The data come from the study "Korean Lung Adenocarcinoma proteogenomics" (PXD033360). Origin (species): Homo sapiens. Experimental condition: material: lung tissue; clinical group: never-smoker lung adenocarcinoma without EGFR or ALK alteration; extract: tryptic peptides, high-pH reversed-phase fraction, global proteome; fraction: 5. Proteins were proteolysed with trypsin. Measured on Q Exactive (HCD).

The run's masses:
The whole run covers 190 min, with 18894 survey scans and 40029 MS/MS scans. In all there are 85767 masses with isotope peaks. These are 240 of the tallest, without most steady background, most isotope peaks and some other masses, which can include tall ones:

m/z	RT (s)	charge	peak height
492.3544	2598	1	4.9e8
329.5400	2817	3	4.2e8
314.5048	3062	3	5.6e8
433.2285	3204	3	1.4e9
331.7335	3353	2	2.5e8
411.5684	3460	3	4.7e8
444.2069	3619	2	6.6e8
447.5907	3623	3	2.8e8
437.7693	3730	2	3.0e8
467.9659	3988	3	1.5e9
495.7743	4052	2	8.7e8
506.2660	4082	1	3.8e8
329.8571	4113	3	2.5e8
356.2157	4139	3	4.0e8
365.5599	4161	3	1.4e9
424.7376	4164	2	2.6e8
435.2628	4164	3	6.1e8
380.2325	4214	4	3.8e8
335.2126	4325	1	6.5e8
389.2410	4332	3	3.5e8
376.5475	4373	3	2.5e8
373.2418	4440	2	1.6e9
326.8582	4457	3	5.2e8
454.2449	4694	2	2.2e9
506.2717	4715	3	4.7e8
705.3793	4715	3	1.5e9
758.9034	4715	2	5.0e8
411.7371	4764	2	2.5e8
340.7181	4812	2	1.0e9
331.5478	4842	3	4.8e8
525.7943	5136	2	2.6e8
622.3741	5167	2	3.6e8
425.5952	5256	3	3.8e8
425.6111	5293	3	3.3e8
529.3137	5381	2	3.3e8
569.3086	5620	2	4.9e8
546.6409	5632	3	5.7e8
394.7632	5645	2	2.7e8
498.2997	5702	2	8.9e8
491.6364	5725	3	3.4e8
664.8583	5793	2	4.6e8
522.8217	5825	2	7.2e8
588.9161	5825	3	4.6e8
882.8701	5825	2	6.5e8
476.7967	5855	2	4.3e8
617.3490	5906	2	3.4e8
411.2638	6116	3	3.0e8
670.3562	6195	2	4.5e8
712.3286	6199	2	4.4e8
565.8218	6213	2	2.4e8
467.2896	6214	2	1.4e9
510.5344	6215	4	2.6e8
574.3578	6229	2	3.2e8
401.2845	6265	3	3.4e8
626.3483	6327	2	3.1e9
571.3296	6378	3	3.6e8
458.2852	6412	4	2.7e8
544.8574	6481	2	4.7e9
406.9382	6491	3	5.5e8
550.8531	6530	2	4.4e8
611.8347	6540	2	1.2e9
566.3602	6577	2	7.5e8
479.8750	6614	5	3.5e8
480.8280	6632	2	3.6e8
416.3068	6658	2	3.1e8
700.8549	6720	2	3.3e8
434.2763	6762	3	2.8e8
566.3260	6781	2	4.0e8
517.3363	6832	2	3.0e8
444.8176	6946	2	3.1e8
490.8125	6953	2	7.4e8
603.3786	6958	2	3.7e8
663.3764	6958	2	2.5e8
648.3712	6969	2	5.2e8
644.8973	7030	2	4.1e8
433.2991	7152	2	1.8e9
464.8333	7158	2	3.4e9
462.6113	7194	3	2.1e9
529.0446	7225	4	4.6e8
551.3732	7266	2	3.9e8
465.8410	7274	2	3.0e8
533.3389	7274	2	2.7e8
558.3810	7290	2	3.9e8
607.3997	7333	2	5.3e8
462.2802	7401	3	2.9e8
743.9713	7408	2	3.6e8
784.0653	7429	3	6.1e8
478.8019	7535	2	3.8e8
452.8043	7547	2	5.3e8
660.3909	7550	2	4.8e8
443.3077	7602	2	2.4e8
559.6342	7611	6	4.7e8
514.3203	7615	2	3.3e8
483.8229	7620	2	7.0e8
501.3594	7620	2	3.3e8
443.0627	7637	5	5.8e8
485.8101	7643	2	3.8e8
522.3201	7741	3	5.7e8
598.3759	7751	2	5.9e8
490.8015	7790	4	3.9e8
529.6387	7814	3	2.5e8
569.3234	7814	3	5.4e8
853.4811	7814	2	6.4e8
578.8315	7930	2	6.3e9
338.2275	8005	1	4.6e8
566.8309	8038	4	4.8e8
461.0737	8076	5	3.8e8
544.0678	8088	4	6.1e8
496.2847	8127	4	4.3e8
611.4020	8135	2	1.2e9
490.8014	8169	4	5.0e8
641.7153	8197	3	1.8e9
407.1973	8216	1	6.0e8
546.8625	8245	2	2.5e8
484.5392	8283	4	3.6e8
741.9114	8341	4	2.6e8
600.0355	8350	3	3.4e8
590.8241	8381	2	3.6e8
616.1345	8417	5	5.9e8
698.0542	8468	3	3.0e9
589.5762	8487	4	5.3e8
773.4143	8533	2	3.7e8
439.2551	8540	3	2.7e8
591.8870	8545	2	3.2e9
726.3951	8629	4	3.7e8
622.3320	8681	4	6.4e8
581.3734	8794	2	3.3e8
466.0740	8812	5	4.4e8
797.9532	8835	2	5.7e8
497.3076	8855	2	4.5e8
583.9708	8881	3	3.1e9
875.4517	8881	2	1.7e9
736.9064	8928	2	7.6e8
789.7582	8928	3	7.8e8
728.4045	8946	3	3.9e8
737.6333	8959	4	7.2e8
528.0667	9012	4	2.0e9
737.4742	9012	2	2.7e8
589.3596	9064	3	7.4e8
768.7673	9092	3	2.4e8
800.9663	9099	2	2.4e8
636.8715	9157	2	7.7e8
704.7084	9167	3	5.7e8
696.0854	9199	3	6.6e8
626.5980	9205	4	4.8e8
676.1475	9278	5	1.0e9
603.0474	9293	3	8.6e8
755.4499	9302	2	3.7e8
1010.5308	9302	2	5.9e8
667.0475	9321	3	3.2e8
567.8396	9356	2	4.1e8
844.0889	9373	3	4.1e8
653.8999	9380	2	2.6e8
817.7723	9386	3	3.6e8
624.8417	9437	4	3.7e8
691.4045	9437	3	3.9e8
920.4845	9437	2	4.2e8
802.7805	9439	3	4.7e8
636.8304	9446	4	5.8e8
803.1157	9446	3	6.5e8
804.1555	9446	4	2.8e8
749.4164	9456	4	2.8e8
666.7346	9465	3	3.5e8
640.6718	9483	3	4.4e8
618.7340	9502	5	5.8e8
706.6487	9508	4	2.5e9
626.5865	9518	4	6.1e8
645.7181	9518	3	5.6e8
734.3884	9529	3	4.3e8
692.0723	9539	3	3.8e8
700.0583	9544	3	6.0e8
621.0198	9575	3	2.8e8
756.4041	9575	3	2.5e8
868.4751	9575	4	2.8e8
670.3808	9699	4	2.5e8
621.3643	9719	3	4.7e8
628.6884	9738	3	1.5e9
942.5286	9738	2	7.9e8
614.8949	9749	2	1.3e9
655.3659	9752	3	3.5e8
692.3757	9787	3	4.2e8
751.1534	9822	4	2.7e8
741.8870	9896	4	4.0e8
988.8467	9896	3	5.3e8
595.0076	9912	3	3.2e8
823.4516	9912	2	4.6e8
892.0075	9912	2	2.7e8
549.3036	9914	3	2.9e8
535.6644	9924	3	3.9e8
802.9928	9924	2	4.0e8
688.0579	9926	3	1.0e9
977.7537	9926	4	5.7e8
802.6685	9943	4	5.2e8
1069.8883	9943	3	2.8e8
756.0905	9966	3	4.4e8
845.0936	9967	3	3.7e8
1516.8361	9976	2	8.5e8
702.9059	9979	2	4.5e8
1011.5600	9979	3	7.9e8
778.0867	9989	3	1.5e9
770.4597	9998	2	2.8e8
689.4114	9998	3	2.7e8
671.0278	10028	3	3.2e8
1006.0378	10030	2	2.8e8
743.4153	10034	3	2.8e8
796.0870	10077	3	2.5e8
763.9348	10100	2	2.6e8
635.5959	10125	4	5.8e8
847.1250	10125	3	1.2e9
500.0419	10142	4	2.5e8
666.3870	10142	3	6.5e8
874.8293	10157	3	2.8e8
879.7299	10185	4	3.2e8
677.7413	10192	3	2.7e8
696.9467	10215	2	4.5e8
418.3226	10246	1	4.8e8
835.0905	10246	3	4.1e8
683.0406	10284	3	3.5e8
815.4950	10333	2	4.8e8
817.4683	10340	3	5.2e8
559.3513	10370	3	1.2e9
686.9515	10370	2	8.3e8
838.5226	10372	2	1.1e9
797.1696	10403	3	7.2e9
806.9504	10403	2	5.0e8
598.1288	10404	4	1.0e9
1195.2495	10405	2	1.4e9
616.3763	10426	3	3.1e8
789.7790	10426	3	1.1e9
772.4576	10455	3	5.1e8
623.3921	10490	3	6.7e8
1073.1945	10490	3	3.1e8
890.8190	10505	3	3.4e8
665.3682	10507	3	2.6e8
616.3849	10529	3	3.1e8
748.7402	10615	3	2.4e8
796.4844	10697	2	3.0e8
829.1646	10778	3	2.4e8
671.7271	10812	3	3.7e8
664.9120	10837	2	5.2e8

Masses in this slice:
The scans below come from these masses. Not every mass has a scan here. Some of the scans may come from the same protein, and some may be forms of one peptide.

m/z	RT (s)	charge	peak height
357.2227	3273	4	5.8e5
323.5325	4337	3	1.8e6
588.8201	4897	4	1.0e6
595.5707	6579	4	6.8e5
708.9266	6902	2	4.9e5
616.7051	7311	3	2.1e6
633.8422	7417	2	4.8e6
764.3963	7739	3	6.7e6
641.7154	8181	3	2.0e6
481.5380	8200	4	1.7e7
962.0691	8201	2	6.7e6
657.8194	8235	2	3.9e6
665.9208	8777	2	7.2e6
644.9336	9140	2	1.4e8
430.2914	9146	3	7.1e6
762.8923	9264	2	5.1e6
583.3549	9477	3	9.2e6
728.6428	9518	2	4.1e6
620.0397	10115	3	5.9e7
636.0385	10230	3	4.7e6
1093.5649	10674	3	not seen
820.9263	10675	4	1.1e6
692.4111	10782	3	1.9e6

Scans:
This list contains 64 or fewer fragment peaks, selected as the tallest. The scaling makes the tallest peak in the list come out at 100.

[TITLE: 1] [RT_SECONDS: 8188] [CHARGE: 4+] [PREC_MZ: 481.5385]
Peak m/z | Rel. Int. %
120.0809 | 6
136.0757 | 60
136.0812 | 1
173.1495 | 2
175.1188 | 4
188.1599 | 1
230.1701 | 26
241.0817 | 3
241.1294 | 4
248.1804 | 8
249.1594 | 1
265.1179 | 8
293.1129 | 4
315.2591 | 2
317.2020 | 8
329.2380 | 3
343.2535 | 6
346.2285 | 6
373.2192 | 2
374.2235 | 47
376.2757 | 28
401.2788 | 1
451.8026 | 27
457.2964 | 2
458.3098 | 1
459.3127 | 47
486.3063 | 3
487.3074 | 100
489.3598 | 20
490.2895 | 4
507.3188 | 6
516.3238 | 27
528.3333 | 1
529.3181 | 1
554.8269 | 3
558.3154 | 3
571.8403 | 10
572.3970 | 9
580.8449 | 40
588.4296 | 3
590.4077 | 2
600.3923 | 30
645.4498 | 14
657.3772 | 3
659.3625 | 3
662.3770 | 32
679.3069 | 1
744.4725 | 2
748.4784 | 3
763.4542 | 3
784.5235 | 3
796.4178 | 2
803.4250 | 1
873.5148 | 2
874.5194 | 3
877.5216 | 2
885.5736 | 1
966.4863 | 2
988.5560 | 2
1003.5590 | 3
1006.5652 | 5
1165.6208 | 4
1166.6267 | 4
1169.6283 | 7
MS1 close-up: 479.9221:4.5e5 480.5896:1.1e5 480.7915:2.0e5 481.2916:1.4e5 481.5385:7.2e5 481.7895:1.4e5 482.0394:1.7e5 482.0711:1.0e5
Assigned peaks: y1 +K(tmt) 376.2757 | y2 +L 489.3598 | y3 +V 588.4296 | y4 +G 645.4498 | y5^2 +R 401.2788 | y6^2 +T 451.8026 | y7^2 +E 516.3238 | y8^2 +E 580.8449 | y9^2 +Y 662.3770 | b1 +(tmt)-S 317.2020 | b2 +G 374.2235 | b3 +L 487.3074 | b4 +I 600.3923 | b5 +Y 763.4542 | y5-NH3 784.5235 | y6-NH3 885.5736 | y7-H2O^2 507.3188 | y8-H2O^2 571.8403 | a2 346.2285 | a3 459.3127 | a4 572.3970 | int. YE-CO 265.1179 | int. YE 293.1129 | imm. Y 136.0757 | cleaved tag 230.1701
Interpretation: (tmt)-SGLIYEETRGVLK(tmt) (prob. 99%)
From: Histone H4 (H4C1, P62805)

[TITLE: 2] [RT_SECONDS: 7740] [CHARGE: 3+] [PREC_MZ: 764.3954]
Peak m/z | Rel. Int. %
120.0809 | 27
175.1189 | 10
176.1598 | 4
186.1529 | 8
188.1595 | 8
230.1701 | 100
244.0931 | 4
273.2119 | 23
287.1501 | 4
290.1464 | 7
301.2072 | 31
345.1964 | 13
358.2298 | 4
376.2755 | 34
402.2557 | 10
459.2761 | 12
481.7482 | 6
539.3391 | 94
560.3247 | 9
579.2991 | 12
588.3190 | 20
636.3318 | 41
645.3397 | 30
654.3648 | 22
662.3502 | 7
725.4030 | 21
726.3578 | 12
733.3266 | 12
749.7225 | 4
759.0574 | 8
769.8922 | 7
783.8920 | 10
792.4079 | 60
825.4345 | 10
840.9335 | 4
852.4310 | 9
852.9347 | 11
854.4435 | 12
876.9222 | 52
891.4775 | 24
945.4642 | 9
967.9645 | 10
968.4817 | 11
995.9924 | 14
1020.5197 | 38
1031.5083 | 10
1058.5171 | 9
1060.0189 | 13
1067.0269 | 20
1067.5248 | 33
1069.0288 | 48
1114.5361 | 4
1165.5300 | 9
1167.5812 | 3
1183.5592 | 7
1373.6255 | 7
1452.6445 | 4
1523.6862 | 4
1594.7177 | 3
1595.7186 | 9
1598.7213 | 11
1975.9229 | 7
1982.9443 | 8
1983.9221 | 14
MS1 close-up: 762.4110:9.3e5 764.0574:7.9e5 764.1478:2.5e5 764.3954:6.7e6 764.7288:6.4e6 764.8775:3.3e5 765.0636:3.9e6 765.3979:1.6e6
Assigned peaks: y1 +K(tmt) 376.2755 | y2 +Y 539.3391 | y3 +D 654.3648 | y4 +A 725.4030 | y5 +E 854.4435 | y6 +N 968.4817 | y8^2 +FR 636.3318 | y12^2 852.4310 | y14^2 +GE 945.4642 | y15^2 +T 995.9924 | b1 +(tmt)-A 301.2072 | b2 +T 402.2557 | b3 +G 459.2761 | b4 +E 588.3190 | b5 +G 645.3397 | b6 +F 792.4079 | b7 +V 891.4775 | b8 +E 1020.5197 | b9 +F 1167.5812 | b10^2 +R 662.3502 | b12^2 +NE 783.8920 | b14^2 +AD 876.9222 | a1 273.2119 | a4 560.3247 | int. NE 244.0931 | imm. F 120.0809 | cleaved tag 230.1701 | y12^2+i 852.9347
Interpretation: (tmt)-ATGEGFVEFRNEADYK(tmt) (prob. 99%)
From: RNA-binding protein 12 (RBM12, Q9NTZ6)

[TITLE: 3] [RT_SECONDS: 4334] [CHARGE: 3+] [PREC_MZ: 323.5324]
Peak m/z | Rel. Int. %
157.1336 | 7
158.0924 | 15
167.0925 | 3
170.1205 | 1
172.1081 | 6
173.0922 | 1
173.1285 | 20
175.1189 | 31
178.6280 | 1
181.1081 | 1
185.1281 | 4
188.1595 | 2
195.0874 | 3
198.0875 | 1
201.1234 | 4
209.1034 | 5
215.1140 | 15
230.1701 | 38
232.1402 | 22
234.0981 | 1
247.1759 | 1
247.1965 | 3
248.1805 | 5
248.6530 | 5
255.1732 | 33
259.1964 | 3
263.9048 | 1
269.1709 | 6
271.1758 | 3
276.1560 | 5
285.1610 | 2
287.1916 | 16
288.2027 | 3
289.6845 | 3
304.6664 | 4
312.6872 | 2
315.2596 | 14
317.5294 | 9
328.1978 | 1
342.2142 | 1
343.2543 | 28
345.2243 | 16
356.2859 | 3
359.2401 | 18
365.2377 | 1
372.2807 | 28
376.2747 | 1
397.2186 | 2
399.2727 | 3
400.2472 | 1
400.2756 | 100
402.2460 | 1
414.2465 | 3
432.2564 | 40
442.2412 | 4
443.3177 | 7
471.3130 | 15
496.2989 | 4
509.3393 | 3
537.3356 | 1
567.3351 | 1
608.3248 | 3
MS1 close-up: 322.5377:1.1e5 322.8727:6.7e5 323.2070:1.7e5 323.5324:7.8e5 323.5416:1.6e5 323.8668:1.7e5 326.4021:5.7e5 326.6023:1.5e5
Assigned peaks: y1 +R 175.1189 | y2 +G 232.1402 | y3 +I 345.2243 | y4 +S 432.2564 | y5^2 +H 285.1610 | b1 +(tmt)-L 343.2543 | b2 +G 400.2756 | b3 +H 537.3356 | b3^2 269.1709 | b4^2 +S 312.6872 | y1-NH3 158.0924 | y2-NH3 215.1140 | y3-NH3 328.1978 | y4-H2O 414.2465 | y5-H2O^2 276.1560 | y6-H2O 608.3248 | y6-H2O^2 304.6664 | a1 315.2596 | a2 372.2807 | a3 509.3393 | prec-H2O^3 317.5294 | int. GH-CO 167.0925 | int. SI-CO 173.1285 | int. GH 195.0874 | int. SI 201.1234 | cleaved tag 230.1701
Interpretation: (tmt)-LGHSIGR (prob. 99%)
From: Ribosome production factor 1 (RPF1, Q9H9Y2)
Probably mixed in: (tmt)-GLAHAIR (3+, m/z 322.87): y2 288.2027 | y3 359.2401 | b3 471.3130 | y4 496.2989 | y5 567.3351

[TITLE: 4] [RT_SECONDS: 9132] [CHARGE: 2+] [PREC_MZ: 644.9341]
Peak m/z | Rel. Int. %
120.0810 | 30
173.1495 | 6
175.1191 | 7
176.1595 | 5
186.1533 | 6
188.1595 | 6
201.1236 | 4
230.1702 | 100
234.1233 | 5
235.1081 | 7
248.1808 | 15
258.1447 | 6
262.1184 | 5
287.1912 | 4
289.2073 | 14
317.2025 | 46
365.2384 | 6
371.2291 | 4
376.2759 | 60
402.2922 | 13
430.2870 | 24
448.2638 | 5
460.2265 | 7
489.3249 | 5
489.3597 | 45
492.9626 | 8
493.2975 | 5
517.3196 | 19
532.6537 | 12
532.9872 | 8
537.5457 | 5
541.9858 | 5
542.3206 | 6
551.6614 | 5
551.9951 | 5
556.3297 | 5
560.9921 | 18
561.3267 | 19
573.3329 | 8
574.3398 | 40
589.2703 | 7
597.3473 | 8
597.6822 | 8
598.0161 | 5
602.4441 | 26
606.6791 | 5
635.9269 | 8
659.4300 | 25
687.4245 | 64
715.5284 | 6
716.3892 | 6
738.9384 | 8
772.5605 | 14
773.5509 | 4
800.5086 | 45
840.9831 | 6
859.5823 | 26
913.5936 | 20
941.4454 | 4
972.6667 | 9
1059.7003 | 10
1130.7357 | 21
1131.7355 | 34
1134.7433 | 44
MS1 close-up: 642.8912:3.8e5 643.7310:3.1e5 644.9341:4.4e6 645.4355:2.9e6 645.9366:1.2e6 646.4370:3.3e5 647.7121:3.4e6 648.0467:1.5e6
Assigned peaks: y1 +K(tmt) 376.2759 | y2 +L 489.3597 | y3 +I 602.4441 | y4 +L 715.5284 | y6 +SG 859.5823 | y7 +L 972.6667 | b1 +(tmt)-S 317.2025 | b2 +L 430.2870 | b3 +S 517.3196 | b4 +G 574.3398 | b5 +L 687.4245 | b6 +I 800.5086 | b7 +L 913.5936 | b4-H2O 556.3297 | a1 289.2073 | a2 402.2922 | a3 489.3249 | a5 659.4300 | prec-H2O^2 635.9269 | int. LS 201.1236 | int. LSG 258.1447 | int. LSGL 371.2291 | cleaved tag 230.1702
Interpretation: (tmt)-SLSGLILK(tmt) (prob. 99%)
From: Transportin-1 (TNPO1, Q92973) (or a close relative)

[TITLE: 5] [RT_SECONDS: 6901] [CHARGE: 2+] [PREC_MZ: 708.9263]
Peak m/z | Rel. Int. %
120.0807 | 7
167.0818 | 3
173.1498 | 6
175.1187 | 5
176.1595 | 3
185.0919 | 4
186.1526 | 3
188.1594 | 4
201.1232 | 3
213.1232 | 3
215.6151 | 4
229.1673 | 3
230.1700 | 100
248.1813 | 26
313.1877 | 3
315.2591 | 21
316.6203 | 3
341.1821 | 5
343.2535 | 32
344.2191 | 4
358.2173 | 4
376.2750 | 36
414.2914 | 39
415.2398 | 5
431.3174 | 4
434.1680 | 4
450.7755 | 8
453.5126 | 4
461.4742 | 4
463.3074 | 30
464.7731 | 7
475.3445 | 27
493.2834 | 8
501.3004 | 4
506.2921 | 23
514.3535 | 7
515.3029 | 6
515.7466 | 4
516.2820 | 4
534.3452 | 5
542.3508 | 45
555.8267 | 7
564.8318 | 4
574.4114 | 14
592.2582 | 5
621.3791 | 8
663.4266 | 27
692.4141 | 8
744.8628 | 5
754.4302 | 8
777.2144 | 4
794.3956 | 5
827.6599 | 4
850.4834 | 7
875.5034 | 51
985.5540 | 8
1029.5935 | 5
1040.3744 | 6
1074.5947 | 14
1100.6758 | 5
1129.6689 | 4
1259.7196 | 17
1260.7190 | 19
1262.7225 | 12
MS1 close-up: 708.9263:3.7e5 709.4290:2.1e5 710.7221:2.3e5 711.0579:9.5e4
Assigned peaks: y1 +K(tmt) 376.2750 | y2 +S 463.3074 | y4 +SL 663.4266 | y6 +PD 875.5034 | y8 +AQ 1074.5947 | b1 +(tmt)-L 343.2535 | b2 +A 414.2914 | b3 +Q 542.3508 | b5 +PD 754.4302 | y7-H2O 985.5540 | y7-H2O^2 493.2834 | a1 315.2591 | a3 514.3535 | int. SL 201.1232 | cleaved tag 230.1700
Interpretation: (tmt)-LAQPDSLSK(tmt) (prob. 95%)
From: MIF4G domain-containing protein (MIF4GD, A9UHW6)

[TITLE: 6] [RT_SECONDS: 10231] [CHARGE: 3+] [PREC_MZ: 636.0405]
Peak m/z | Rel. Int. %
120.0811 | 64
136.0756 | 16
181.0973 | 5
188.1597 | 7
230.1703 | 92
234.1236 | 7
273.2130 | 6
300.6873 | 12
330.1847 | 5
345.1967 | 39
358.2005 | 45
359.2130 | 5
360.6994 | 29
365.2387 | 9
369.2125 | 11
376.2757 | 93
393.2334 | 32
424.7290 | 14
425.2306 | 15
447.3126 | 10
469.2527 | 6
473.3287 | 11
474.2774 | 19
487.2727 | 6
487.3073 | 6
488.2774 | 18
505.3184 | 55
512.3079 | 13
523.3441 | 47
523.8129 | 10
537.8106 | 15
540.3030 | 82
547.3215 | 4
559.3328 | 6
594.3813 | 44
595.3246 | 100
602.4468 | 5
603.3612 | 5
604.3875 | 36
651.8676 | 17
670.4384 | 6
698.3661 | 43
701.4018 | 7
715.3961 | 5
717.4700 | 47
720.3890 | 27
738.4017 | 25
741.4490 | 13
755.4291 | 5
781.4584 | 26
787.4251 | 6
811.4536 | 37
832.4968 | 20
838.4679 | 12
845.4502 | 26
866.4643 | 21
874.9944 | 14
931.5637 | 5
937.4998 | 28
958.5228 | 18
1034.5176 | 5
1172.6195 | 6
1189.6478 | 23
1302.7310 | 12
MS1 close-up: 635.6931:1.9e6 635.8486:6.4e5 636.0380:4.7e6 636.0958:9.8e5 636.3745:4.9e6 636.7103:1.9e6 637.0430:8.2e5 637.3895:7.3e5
Assigned peaks: y1 +K(tmt) 376.2757 | y2 +E 505.3184 | y3 +V 604.3875 | y4 +L 717.4700 | y5 +D 832.4968 | y6 +V 931.5637 | y11^2 781.4584 | b1 +(tmt)-D 345.1967 | b3^2 +VR 300.6873 | b4 +D 715.3961 | b4^2 358.2005 | b6^2 +LF 488.2774 | b7^2 +V 537.8106 | b8 +D 1189.6478 | b8^2 595.3246 | b9 +L 1302.7310 | b9^2 651.8676 | b10^2 +V 701.4018 | y2-H2O 487.3073 | b4-NH3 698.3661 | b5-NH3 811.4536 | b6-NH3 958.5228 | b8-NH3 1172.6195 | imm. F 120.0811 | cleaved tag 230.1703
Interpretation: (tmt)-DVRDLFVDLVEK(tmt) (prob. 99%)
From: Acidic fibroblast growth factor intracellular-binding protein (FIBP, O43427)

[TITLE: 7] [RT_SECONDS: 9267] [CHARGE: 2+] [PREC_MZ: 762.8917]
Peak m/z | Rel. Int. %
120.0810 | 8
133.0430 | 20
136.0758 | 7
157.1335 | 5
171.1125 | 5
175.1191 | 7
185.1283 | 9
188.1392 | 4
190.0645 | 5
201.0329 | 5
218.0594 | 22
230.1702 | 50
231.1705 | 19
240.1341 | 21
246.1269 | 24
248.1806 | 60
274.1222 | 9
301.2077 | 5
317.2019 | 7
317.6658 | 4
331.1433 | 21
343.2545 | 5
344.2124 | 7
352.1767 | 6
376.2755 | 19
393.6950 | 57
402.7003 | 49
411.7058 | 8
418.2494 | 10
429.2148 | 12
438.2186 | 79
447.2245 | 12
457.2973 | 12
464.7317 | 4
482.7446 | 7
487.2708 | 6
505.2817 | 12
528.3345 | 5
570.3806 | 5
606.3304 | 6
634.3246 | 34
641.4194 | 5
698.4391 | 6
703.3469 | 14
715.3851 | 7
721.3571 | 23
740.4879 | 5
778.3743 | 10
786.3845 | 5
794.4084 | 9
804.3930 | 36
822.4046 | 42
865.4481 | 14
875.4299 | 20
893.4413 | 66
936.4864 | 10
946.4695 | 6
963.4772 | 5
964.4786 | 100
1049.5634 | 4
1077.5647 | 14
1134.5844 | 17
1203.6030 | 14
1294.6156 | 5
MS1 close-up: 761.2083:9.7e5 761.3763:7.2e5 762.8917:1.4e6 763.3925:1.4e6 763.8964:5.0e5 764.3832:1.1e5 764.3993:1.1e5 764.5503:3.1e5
Assigned peaks: y2 +LV 231.1705 | b1 +(tmt)-S 317.2019 | b2 +T 418.2494 | b3 +S 505.2817 | b4 +E 634.3246 | b5 +S 721.3571 | b6 +T 822.4046 | b7 +A 893.4413 | b8 +A 964.4786 | b9 +L 1077.5647 | b10 +G 1134.5844 | b11 +C(cam) 1294.6156 | b3-H2O 487.2708 | b5-H2O 703.3469 | b6-H2O 804.3930 | b7-H2O 875.4299 | b8-H2O 946.4695 | a4 606.3304 | a6 794.4084 | a7 865.4481 | a8 936.4864 | a9 1049.5634 | int. LGC(cam) 331.1433 | imm. C(cam) 133.0430 | cleaved tag 230.1702
Interpretation: (tmt)-STSESTAALGC(cam)LV (prob. 99%)
From: Immunoglobulin heavy constant gamma 2 (IGHG2, P01859) (or a close relative)

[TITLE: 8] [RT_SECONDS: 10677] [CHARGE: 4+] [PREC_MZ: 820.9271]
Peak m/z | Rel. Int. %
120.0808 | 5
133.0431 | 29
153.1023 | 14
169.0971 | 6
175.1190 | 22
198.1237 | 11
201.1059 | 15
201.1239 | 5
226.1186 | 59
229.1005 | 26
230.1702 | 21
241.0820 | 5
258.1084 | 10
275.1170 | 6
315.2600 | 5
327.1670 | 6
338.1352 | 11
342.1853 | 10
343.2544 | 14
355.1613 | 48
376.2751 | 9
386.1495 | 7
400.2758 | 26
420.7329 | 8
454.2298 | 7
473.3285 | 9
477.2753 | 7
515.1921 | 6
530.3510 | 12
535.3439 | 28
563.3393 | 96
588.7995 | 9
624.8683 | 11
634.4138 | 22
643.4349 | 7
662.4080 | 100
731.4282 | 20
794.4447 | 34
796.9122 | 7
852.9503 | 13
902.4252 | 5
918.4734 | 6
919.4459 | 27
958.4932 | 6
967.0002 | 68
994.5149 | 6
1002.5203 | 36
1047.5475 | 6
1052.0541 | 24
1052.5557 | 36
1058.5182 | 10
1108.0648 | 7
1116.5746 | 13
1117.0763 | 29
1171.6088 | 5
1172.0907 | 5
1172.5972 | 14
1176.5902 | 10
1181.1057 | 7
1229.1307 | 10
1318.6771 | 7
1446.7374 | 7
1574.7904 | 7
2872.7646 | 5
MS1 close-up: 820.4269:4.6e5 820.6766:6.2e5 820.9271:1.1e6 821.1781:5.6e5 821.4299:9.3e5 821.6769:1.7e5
Assigned peaks: y1 +R 175.1190 | y7 919.4459 | y13^2 852.9503 | y14^2 +M 918.4734 | y15^2 +P 967.0002 | y16^2 +A 1002.5203 | y17^2 +V 1052.0541 | y18^2 +E 1116.5746 | b1 +(tmt)-L 343.2544 | b2 +G 400.2758 | b3 +Y 563.3393 | b4 +V 662.4080 | b7 +C(cam)PQ 1047.5475 | b8 +E 1176.5902 | b12 1574.7904 | y7-NH3 902.4252 | y8-NH3 1058.5182 | y9-NH3 1171.6088 | y10-NH3 1318.6771 | y11-NH3 1446.7374 | y15-NH3^2 958.4932 | y18-NH3^2 1108.0648 | a1 315.2600 | a3 535.3439 | a4 634.4138 | int. AP 169.0971 | int. PQ-CO 198.1237 | int. PM-CO 201.1059 | int. SL 201.1239 | int. PQ 226.1186 | int. PM 229.1005 | int. QE 258.1084 | int. PML 342.1853 | int. PQE 355.1613 | int. C(cam)PQ 386.1495 | int. PQEV 454.2298 | int. C(cam)PQE 515.1921 | imm. F 120.0808 | imm. C(cam) 133.0431 | cleaved tag 230.1702 | y17^2+i 1052.5557 | y18^2+i 1117.0763
Interpretation: (tmt)-LGYVC(cam)PQEVAPMLQQFIRPWC(cam)TSLR as its M+2 isotope (prob. 99%)
From: Transportin-1 (TNPO1, Q92973) (or a close relative)

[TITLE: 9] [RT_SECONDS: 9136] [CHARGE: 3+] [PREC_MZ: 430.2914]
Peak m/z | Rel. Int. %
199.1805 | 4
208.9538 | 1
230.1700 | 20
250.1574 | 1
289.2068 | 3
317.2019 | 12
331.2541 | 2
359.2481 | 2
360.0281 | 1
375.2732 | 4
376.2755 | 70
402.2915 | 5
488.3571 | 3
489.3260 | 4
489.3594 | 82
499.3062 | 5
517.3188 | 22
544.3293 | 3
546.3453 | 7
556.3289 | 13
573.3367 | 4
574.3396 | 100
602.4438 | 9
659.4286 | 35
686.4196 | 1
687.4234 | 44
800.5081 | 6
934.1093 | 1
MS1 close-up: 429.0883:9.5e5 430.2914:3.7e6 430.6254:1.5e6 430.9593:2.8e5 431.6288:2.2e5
Same neutral mass as scan 4, in a different charge state and at about the same time. Shared peaks include that scan's b1, b3, b4, b5, b6, y1, y2 and y3.
Assigned peaks: y1 +K(tmt) 376.2755 | y2 +L 489.3594 | y3 +I 602.4438 | b1 +(tmt)-S 317.2019 | b3 +LS 517.3188 | b4 +G 574.3396 | b5 +L 687.4234 | b6 +I 800.5081 | y1-NH3 359.2481 | b3-H2O 499.3062 | b4-H2O 556.3289 | a1 289.2068 | a2 402.2915 | a3 489.3260 | a4 546.3453 | a5 659.4286 | cleaved tag 230.1700
Interpretation: (tmt)-SLSGLILK(tmt) (prob. 99%)
From: Transportin-1 (TNPO1, Q92973) (or a close relative)

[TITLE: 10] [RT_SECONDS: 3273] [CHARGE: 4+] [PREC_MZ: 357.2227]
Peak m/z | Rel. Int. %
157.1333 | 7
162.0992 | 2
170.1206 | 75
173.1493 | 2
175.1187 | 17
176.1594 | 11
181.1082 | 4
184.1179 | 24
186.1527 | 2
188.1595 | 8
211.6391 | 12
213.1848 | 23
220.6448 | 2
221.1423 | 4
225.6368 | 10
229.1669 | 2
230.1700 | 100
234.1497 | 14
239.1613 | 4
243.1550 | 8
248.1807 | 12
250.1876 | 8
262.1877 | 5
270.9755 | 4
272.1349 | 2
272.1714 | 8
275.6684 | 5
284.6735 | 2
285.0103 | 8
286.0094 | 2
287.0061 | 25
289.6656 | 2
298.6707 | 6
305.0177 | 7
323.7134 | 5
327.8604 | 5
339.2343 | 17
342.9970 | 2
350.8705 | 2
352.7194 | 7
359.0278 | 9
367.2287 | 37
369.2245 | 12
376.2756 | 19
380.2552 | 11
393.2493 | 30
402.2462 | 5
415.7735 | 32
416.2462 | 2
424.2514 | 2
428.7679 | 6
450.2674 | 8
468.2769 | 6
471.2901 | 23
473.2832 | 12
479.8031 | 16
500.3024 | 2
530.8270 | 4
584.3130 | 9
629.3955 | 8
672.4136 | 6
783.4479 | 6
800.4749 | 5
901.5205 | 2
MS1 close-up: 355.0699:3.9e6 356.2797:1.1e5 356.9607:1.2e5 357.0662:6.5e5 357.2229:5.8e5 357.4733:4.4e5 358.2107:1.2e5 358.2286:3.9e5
Assigned peaks: y1 +K(tmt) 376.2756 | y3^2 +NR 323.7134 | y4^2 +L 380.2552 | y5^2 +A 415.7735 | y6^2 +Q 479.8031 | b1 +(tmt)-H 367.2287 | b1^2 184.1179 | b2 +T 468.2769 | b3^2 +Q 298.6707 | b7^3 350.8705 | y3-NH3 629.3955 | y6-NH3^2 471.2901 | b2-H2O 450.2674 | b2-H2O^2 225.6368 | b3-H2O^2 289.6656 | a1 339.2343 | prec-H2O^4 352.7194 | cleaved tag 230.1700
Interpretation: (tmt)-HTQALNRK(tmt) (prob. 99%)
From: Early endosome antigen 1 (EEA1, Q15075)

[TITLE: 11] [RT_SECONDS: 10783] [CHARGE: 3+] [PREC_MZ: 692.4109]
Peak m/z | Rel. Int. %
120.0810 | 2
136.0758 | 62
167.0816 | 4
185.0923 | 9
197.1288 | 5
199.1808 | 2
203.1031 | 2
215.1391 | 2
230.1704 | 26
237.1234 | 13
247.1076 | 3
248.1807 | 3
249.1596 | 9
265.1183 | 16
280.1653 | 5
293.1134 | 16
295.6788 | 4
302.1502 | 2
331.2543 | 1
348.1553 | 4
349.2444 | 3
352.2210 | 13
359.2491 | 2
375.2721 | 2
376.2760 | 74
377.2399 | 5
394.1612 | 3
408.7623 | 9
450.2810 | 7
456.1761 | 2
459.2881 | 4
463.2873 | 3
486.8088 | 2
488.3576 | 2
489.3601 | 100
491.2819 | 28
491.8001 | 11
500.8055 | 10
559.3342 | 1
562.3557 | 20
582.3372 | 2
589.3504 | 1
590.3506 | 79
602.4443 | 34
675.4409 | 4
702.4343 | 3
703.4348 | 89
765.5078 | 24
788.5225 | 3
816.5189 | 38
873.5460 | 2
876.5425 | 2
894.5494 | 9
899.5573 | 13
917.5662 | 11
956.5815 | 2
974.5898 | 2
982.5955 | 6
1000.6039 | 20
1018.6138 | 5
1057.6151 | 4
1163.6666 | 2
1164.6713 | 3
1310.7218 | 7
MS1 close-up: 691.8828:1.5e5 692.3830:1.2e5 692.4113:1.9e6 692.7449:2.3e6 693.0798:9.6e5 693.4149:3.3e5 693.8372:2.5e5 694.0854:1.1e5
Assigned peaks: y1 +K(tmt) 376.2760 | y2 +I 489.3601 | y3 +I 602.4443 | y4 +Y 765.5078 | y5 +E 894.5494 | y6 +Y 1057.6151 | b1 +(tmt)-F 377.2399 | b2 +N 491.2819 | b3 +V 590.3506 | b4 +L 703.4348 | b5 +L 816.5189 | b6 +T 917.5662 | b7 +T 1018.6138 | b9 +YE 1310.7218 | y1-NH3 359.2491 | y5-H2O 876.5425 | b6-H2O 899.5573 | b7-H2O 1000.6039 | b8-H2O 1163.6666 | a1 349.2444 | a2 463.2873 | a3 562.3557 | a4 675.4409 | a5 788.5225 | int. TT-H2O 185.0923 | int. LT-H2O 197.1288 | int. TT 203.1031 | int. LT 215.1391 | int. TY-CO 237.1234 | int. TY-H2O 247.1076 | int. TY 265.1183 | int. YE 293.1134 | int. TYE 394.1612 | int. YEY 456.1761 | imm. F 120.0810 | imm. Y 136.0758 | cleaved tag 230.1704 | b8-H2O+i 1164.6713
Interpretation: (tmt)-FNVLLTTYEYIIK(tmt) (prob. 99%)
From: SWI/SNF-related matrix-associated actin-dependent regulator of chromatin subfamily A member 2 (SMARCA2, P51531) (or a close relative)

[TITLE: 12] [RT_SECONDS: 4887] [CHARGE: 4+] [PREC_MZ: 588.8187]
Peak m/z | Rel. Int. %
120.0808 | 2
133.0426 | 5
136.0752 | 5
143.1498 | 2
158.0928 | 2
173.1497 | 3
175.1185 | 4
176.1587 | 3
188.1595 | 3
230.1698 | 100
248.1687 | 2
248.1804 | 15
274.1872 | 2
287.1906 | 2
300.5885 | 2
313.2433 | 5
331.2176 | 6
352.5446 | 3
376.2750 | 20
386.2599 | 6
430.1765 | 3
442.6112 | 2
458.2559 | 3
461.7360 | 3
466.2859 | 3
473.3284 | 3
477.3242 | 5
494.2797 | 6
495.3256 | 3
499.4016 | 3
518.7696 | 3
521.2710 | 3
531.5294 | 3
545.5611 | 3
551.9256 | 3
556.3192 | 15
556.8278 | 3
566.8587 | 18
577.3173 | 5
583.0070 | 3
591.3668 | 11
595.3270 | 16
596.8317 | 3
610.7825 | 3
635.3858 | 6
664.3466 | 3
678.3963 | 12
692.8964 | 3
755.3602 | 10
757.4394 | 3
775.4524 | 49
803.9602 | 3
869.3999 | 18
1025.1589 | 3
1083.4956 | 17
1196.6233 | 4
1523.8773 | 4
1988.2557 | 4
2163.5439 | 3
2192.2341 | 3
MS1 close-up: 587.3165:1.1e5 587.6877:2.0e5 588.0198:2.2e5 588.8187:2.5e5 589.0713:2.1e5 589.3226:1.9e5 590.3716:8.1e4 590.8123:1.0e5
Assigned peaks: y1 +K(tmt) 376.2750 | y2 +T 477.3242 | y3 +N 591.3668 | y4 +S 678.3963 | y5 +P 775.4524 | y6^2 +K(tmt) 566.8587 | y7^2 +H 635.3858 | y8^2 +D 692.8964 | b1 +(tmt)-T 331.2176 | b2 +Y 494.2797 | b3 +T 595.3270 | b4 +C(cam) 755.3602 | b5 +N 869.3999 | b7 +VD 1083.4956 | b8^2 +H 610.7825 | y5-H2O 757.4394 | b3-H2O 577.3173 | a2 466.2859 | int. HK(tmt) 495.3256 | imm. C(cam) 133.0426 | imm. Y 136.0752 | cleaved tag 230.1698
Interpretation: (tmt)-TYTC(cam)NVDHK(tmt)PSNTK(tmt) (prob. 99%)
From: Immunoglobulin heavy constant gamma 2 (IGHG2, P01859) (or a close relative)

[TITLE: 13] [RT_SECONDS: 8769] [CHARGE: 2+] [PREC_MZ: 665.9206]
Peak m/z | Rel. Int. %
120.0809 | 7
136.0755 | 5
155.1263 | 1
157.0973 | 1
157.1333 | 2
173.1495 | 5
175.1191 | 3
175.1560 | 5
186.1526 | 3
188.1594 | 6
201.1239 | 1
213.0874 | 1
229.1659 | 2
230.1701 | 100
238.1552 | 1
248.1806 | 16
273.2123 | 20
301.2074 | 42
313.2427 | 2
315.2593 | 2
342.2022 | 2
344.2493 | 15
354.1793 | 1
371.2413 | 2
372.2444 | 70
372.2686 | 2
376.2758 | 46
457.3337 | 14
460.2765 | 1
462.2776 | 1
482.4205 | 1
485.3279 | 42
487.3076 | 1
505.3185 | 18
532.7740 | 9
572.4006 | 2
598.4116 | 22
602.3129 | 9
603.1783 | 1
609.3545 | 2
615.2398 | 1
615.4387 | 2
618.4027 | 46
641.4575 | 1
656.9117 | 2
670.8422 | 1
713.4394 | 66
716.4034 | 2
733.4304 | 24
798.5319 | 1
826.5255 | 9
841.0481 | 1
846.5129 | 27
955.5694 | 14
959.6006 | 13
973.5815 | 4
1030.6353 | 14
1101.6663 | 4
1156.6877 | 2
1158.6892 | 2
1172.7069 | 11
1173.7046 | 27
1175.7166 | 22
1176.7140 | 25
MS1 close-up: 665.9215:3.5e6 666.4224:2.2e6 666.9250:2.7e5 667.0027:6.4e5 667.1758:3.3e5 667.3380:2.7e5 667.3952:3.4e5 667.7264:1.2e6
Assigned peaks: y1 +K(tmt) 376.2758 | y2 +E 505.3185 | y3 +L 618.4027 | y4 +D 733.4304 | y5 +L 846.5129 | y6 +I 959.6006 | y7 +A 1030.6353 | b1 +(tmt)-A 301.2074 | b2 +A 372.2444 | b3 +I 485.3279 | b4 +L 598.4116 | b5 +D 713.4394 | b6 +L 826.5255 | b7 +E 955.5694 | y2-H2O 487.3076 | y4-NH3 716.4034 | a1 273.2123 | a2 344.2493 | a3 457.3337 | a6 798.5319 | prec-H2O^2 656.9117 | int. ILD 342.2022 | cleaved tag 230.1701
Interpretation: (tmt)-AAILDLEK(tmt) (prob. 99%)
From: Early endosome antigen 1 (EEA1, Q15075)

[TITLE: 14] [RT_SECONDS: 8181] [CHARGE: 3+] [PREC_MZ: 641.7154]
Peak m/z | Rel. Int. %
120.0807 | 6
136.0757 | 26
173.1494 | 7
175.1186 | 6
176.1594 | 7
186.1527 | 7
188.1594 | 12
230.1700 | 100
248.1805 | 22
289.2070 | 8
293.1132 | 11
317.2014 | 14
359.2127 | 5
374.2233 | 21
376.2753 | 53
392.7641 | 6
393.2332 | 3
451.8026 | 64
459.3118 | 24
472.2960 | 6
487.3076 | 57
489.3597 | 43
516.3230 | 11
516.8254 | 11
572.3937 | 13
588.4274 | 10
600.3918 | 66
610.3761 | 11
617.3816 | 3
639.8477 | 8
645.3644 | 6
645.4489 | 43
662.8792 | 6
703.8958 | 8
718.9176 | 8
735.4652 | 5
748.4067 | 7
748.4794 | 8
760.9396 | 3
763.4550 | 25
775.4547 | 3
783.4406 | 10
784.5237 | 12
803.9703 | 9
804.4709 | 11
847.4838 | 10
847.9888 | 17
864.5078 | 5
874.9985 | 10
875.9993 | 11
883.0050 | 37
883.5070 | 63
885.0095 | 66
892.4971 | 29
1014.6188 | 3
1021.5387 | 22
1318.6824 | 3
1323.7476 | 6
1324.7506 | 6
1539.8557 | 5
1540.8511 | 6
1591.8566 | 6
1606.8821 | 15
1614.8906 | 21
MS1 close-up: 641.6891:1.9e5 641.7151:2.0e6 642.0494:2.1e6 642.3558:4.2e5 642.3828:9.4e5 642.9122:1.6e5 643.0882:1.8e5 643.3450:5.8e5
The same neutral mass as scan 1, in a different charge state and at about the same time. Recurring here: scan 1's b4, b5, y1, y2, y3, y4, y6^2 and y7^2.
Assigned peaks: y1 +K(tmt) 376.2753 | y2 +L 489.3597 | y3 +V 588.4274 | y4 +G 645.4489 | y6^2 +TR 451.8026 | y7^2 +E 516.3230 | y9 +YE 1323.7476 | y10^2 +I 718.9176 | y11^2 +L 775.4547 | y12^2 +G 803.9703 | b1 +(tmt)-S 317.2014 | b2 +G 374.2233 | b3 +L 487.3076 | b4 +I 600.3918 | b5 +Y 763.4550 | b6 +E 892.4971 | b7 +E 1021.5387 | b9^2 +TR 639.8477 | y5-NH3 784.5237 | y5-NH3^2 392.7641 | y7-NH3 1014.6188 | b10-NH3 1318.6824 | a1 289.2070 | a3 459.3118 | a4 572.3937 | a6 864.5078 | int. YE 293.1132 | imm. Y 136.0757 | cleaved tag 230.1700 | y7^2+i 516.8254 | y12^2+i 804.4709 | y9+i 1324.7506
Interpretation: (tmt)-SGLIYEETRGVLK(tmt) (prob. 99%)
From: Histone H4 (H4C1, P62805)

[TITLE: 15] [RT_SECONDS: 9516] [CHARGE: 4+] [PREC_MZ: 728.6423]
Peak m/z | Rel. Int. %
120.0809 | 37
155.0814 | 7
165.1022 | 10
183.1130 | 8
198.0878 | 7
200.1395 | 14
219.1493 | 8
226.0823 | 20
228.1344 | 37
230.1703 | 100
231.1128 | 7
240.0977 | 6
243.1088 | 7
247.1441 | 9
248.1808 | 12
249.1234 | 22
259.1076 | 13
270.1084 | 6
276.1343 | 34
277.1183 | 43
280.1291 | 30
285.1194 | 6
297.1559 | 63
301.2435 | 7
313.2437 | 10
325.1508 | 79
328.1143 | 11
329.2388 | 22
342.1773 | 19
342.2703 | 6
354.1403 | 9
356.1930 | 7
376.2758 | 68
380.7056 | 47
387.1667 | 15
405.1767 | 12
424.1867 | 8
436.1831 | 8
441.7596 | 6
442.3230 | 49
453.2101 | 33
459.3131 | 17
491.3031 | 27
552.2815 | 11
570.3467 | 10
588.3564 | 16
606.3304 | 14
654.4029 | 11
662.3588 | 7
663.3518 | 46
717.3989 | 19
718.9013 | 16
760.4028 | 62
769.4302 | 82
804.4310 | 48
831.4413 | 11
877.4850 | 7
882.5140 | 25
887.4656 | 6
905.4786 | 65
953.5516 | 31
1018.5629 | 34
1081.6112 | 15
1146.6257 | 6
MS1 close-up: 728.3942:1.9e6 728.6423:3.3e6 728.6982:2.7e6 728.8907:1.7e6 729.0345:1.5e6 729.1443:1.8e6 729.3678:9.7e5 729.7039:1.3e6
Assigned peaks: y1 +K(tmt) 376.2758 | y2 +D 491.3031 | y3 +D 606.3304 | y4 +G 663.3518 | y5 +P 760.4028 | y5^2 380.7056 | y6 +A 831.4413 | b1 +(tmt)-V 329.2388 | b2 +I 442.3230 | b4 +PD 654.4029 | b5 +D 769.4302 | b6 +L 882.5140 | b7 +A 953.5516 | b8 +Q 1081.6112 | a1 301.2435 | int. PGD 270.1084 | int. PDD 328.1143 | int. QNL 356.1930 | cleaved tag 230.1703
Interpretation: (tmt)-VIPDDLAQQNLIVSNTEAPGDDK(tmt) as its M+1 isotope (prob. 98%)
From: Desmocollin-2 (DSC2, Q02487)

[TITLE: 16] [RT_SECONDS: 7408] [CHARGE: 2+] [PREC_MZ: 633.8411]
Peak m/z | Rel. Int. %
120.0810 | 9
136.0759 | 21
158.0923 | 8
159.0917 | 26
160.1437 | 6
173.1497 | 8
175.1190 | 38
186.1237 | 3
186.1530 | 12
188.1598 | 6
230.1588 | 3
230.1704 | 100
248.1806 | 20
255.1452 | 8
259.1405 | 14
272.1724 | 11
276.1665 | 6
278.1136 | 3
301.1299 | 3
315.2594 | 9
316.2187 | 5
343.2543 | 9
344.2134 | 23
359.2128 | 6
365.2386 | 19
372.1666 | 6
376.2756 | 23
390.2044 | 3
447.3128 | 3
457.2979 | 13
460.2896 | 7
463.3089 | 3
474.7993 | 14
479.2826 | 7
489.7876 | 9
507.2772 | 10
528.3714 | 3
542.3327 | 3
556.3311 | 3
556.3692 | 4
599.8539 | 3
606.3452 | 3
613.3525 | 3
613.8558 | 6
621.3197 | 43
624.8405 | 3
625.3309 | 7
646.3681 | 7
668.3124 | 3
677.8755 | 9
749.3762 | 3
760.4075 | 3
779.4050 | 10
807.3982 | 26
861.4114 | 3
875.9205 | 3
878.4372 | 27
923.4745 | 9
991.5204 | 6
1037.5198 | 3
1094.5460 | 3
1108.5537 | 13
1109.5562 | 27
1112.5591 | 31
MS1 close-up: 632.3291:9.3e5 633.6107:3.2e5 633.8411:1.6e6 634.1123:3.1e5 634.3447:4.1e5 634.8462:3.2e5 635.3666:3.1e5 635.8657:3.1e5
Assigned peaks: y1 +R 175.1190 | y2 +T 276.1665 | y4 +AI 460.2896 | y5 +W 646.3681 | y6 +N 760.4075 | y7 +Y 923.4745 | b1 +(tmt)-N 344.2134 | b2 +Y 507.2772 | b3 +N 621.3197 | b4 +W 807.3982 | b5 +A 878.4372 | b6 +I 991.5204 | y1-NH3 158.0923 | y2-NH3 259.1405 | b5-NH3 861.4114 | a1 316.2187 | a2 479.2826 | a4 779.4050 | prec-H2O^2 624.8405 | prec-NH3^2 625.3309 | int. YN 278.1136 | int. NW 301.1299 | int. NWA 372.1666 | imm. Y 136.0759 | imm. W 159.0917 | cleaved tag 230.1704
Interpretation: (tmt)-NYNWAITR (prob. 99%)
From: Small ribosomal subunit protein mS26 (MRPS26, Q9BYN8)

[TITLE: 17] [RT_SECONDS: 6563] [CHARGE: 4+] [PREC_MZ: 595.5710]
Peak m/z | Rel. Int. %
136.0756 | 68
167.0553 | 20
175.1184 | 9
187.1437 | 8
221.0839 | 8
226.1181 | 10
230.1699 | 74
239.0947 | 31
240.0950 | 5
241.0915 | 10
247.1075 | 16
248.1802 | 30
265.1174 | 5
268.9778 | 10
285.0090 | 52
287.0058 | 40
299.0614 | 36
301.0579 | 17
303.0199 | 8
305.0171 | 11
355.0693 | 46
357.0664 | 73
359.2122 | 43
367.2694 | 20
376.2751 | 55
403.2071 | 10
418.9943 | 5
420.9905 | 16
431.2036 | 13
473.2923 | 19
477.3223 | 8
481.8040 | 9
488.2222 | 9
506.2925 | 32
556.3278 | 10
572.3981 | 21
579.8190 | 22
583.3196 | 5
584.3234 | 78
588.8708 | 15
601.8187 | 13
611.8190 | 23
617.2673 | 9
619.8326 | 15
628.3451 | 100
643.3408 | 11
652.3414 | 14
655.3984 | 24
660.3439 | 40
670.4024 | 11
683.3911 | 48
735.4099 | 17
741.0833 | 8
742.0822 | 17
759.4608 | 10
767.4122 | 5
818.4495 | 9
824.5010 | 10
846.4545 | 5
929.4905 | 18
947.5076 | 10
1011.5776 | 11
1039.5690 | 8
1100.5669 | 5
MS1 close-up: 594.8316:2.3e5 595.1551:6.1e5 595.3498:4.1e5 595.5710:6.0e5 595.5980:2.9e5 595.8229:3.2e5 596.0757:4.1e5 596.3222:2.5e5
Assigned peaks: y1 +K(tmt) 376.2751 | y2 +T 477.3223 | y8^2 611.8190 | y9^2 +P 660.3439 | y11^2 +TL 767.4122 | b1 +(tmt)-E 359.2122 | b3 +PQ 584.3234 | b4 +V 683.3911 | b5 +Y 846.4545 | b6 +T 947.5076 | y5-CH4SO 818.4495 | y8-CH4SO^2 579.8190 | y9-CH4SO^2 628.3451 | y11-CH4SO^2 735.4099 | b6-H2O 929.4905 | a3 556.3278 | a4 655.3984 | imm. Y 136.0756 | cleaved tag 230.1699
Interpretation: (tmt)-EPQVYTLPPSREEM(ox)TK(tmt) (prob. 99%)
From: Immunoglobulin heavy constant gamma 2 (IGHG2, P01859) (or a close relative)

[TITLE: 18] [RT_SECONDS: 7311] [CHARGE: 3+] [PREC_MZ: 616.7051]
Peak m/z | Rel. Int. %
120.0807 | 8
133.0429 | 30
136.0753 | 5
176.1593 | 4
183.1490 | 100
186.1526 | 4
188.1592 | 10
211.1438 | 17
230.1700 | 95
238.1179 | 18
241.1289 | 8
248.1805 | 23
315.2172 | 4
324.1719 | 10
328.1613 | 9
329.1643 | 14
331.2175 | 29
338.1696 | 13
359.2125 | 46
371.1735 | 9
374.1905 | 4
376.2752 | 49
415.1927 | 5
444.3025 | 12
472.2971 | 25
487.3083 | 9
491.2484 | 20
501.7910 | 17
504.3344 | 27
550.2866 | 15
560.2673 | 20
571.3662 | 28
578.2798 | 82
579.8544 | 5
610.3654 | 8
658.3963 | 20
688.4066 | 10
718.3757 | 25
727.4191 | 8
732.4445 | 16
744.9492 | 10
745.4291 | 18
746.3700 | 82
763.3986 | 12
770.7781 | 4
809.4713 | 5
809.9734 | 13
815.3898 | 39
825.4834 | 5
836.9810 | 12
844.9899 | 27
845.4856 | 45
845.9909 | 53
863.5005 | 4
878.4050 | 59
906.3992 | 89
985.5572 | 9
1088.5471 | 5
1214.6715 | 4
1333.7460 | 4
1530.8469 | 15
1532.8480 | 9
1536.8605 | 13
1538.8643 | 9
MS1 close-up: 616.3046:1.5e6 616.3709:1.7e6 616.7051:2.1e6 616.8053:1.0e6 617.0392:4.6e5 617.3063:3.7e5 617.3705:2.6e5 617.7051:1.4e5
Assigned peaks: y1 +K(tmt) 376.2752 | y2 +Q 504.3344 | y4 +DL 732.4445 | y10^2 688.4066 | y11^2 +I 744.9492 | b1 +(tmt)-E 359.2125 | b2 +I 472.2971 | b3 +V 571.3662 | b4 +S 658.3963 | b5 +S 745.4291 | b7^2 +TR 501.7910 | y2-NH3 487.3083 | b5-H2O 727.4191 | b7-NH3 985.5572 | a1 331.2175 | a2 444.3025 | prec-H2O^3 610.3654 | cleaved tag 230.1700
Interpretation: (tmt)-EIVSSTRLDLQK(tmt) as its M+1 isotope (prob. 99%)
From: Early endosome antigen 1 (EEA1, Q15075)

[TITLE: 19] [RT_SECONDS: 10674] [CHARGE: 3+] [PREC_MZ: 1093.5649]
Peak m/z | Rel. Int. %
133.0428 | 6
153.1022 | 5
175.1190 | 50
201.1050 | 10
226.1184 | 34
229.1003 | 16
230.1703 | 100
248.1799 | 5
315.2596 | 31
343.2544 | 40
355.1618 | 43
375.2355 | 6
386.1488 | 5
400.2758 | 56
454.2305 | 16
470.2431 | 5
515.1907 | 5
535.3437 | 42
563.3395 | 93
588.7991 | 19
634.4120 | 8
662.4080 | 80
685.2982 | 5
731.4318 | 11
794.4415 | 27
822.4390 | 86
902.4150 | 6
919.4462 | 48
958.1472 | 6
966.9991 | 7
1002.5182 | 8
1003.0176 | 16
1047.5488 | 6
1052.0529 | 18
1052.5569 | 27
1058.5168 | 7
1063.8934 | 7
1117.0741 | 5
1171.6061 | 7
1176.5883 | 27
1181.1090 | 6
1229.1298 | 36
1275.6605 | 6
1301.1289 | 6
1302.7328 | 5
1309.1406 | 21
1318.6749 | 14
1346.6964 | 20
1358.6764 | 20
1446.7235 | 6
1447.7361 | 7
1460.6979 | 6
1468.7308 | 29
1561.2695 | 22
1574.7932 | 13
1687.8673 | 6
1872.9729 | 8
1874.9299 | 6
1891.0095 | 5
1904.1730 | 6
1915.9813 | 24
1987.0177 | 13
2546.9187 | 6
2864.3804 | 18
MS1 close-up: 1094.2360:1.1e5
Assigned peaks: y1 +R 175.1190 | y3 +SL 375.2355 | y7 919.4462 | y15^2 966.9991 | y16^2 +A 1002.5182 | y17^2 +V 1052.0529 | y21^2 1309.1406 | y22^2 +V 1358.6764 | y24^2 +GY 1468.7308 | b1 +(tmt)-L 343.2544 | b2 +G 400.2758 | b3 +Y 563.3395 | b4 +V 662.4080 | b5 +C(cam) 822.4390 | b7 +PQ 1047.5488 | b8 +E 1176.5883 | b9 +V 1275.6605 | b10 +A 1346.6964 | b12 +PM 1574.7932 | b13 +L 1687.8673 | y7-NH3 902.4150 | y8-NH3 1058.5168 | y9-NH3 1171.6061 | y10-NH3 1318.6749 | y11-NH3 1446.7235 | y15-NH3 1915.9813 | y16-NH3 1987.0177 | a1 315.2596 | a3 535.3437 | a4 634.4120 | a5 794.4415 | int. PM-CO 201.1050 | int. PQ 226.1184 | int. PM 229.1003 | int. PQE 355.1618 | int. C(cam)PQ 386.1488 | int. PQEV 454.2305 | int. PMLQ 470.2431 | int. C(cam)PQE 515.1907 | imm. C(cam) 133.0428 | cleaved tag 230.1703 | y16^2+i 1003.0176 | y17^2+i 1052.5569 | y11-NH3+i 1447.7361
Interpretation: (tmt)-LGYVC(cam)PQEVAPMLQQFIRPWC(cam)TSLR (prob. 99%)
From: Transportin-1 (TNPO1, Q92973) (or a close relative)

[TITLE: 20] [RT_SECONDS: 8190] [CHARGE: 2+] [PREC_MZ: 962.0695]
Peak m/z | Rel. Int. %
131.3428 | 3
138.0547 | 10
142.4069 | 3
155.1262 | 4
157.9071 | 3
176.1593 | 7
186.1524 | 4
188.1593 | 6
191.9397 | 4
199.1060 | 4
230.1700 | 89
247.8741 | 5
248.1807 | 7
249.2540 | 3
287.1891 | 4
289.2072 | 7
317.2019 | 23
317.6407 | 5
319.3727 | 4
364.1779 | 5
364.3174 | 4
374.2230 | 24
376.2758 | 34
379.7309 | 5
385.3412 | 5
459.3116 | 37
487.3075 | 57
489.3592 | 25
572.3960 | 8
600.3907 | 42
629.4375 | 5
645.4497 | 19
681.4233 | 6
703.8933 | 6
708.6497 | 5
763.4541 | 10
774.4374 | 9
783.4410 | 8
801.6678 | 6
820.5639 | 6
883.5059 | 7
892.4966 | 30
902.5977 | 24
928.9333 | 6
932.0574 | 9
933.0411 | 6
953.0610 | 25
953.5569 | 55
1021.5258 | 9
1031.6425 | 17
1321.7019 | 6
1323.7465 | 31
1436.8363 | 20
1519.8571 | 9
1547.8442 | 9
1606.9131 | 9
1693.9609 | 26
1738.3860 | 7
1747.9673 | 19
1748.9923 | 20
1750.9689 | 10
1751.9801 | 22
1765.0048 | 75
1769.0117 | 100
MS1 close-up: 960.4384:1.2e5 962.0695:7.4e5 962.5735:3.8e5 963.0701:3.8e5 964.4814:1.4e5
Same neutral mass as scan 14, at another charge and at about the same time. Recurring here: that scan's b3, b4, b5, b6, y1, y2, y4 and y9.
Assigned peaks: y1 +K(tmt) 376.2758 | y2 +L 489.3592 | y4 +GV 645.4497 | y6 +TR 902.5977 | y7 +E 1031.6425 | y9 +YE 1323.7465 | y10 +I 1436.8363 | b1 +(tmt)-S 317.2019 | b2 +G 374.2230 | b3 +L 487.3075 | b4 +I 600.3907 | b5 +Y 763.4541 | b6 +E 892.4966 | b12^2 774.4374 | a1 289.2072 | a3 459.3116 | a4 572.3960 | prec-H2O^2 953.0610 | prec-NH3^2 953.5569 | cleaved tag 230.1700
Interpretation: (tmt)-SGLIYEETRGVLK(tmt) (prob. 99%)
From: Histone H4 (H4C1, P62805)

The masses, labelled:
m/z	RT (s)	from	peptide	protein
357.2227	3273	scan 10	(tmt)-HTQALNRK(tmt)	EEA1
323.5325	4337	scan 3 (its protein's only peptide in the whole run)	(tmt)-LGHSIGR	RPF1 (rests on one peptide)
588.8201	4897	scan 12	(tmt)-TYTC(cam)NVDHK(tmt)PSNTK(tmt)	IGHG2 (or a close relative)
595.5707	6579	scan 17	(tmt)-EPQVYTLPPSREEM(ox)TK(tmt)	IGHG2 (or a close relative)
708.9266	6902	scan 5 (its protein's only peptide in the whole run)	(tmt)-LAQPDSLSK(tmt)	MIF4GD (rests on one peptide)
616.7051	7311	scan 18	(tmt)-EIVSSTRLDLQK(tmt) as its M+1 isotope	EEA1
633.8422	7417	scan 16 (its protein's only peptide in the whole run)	(tmt)-NYNWAITR	MRPS26 (rests on one peptide)
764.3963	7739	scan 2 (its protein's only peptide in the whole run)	(tmt)-ATGEGFVEFRNEADYK(tmt)	RBM12 (rests on one peptide)
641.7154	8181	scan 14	(tmt)-SGLIYEETRGVLK(tmt)	H4C1
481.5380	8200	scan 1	(tmt)-SGLIYEETRGVLK(tmt)	H4C1
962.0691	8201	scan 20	(tmt)-SGLIYEETRGVLK(tmt)	H4C1
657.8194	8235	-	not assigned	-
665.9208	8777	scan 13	(tmt)-AAILDLEK(tmt)	EEA1
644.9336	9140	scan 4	(tmt)-SLSGLILK(tmt)	TNPO1 (or a close relative)
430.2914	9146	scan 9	(tmt)-SLSGLILK(tmt)	TNPO1 (or a close relative)
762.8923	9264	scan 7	(tmt)-STSESTAALGC(cam)LV	IGHG2 (or a close relative)
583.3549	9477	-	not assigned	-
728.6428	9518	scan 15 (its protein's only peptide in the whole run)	(tmt)-VIPDDLAQQNLIVSNTEAPGDDK(tmt) as its M+1 isotope	DSC2 (rests on one peptide)
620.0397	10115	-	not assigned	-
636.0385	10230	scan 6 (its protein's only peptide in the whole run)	(tmt)-DVRDLFVDLVEK(tmt)	FIBP (rests on one peptide)
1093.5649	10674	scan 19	(tmt)-LGYVC(cam)PQEVAPMLQQFIRPWC(cam)TSLR	TNPO1 (or a close relative)
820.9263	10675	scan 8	(tmt)-LGYVC(cam)PQEVAPMLQQFIRPWC(cam)TSLR as its M+2 isotope	TNPO1 (or a close relative)
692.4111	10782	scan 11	(tmt)-FNVLLTTYEYIIK(tmt)	SMARCA2 (or a close relative)

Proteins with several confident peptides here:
- Scans 4, 8, 9 and 19: 2 peptides of Transportin-1 (TNPO1, Q92973). These scans cover residues 74-81 and 786-810 of its 898 residues. Each could also come from a close relative.
- Scans 7, 12 and 17: 3 peptides of Immunoglobulin heavy constant gamma 2 (IGHG2, P01859). These scans cover residues 17-29, 80-93 and 224-239 of its 395 residues. Each could also come from a close relative.
- Scans 10, 13 and 18: 3 peptides of Early endosome antigen 1 (EEA1, Q15075). These scans cover residues 779-790, 885-892 and 1341-1348 of its 1411 residues.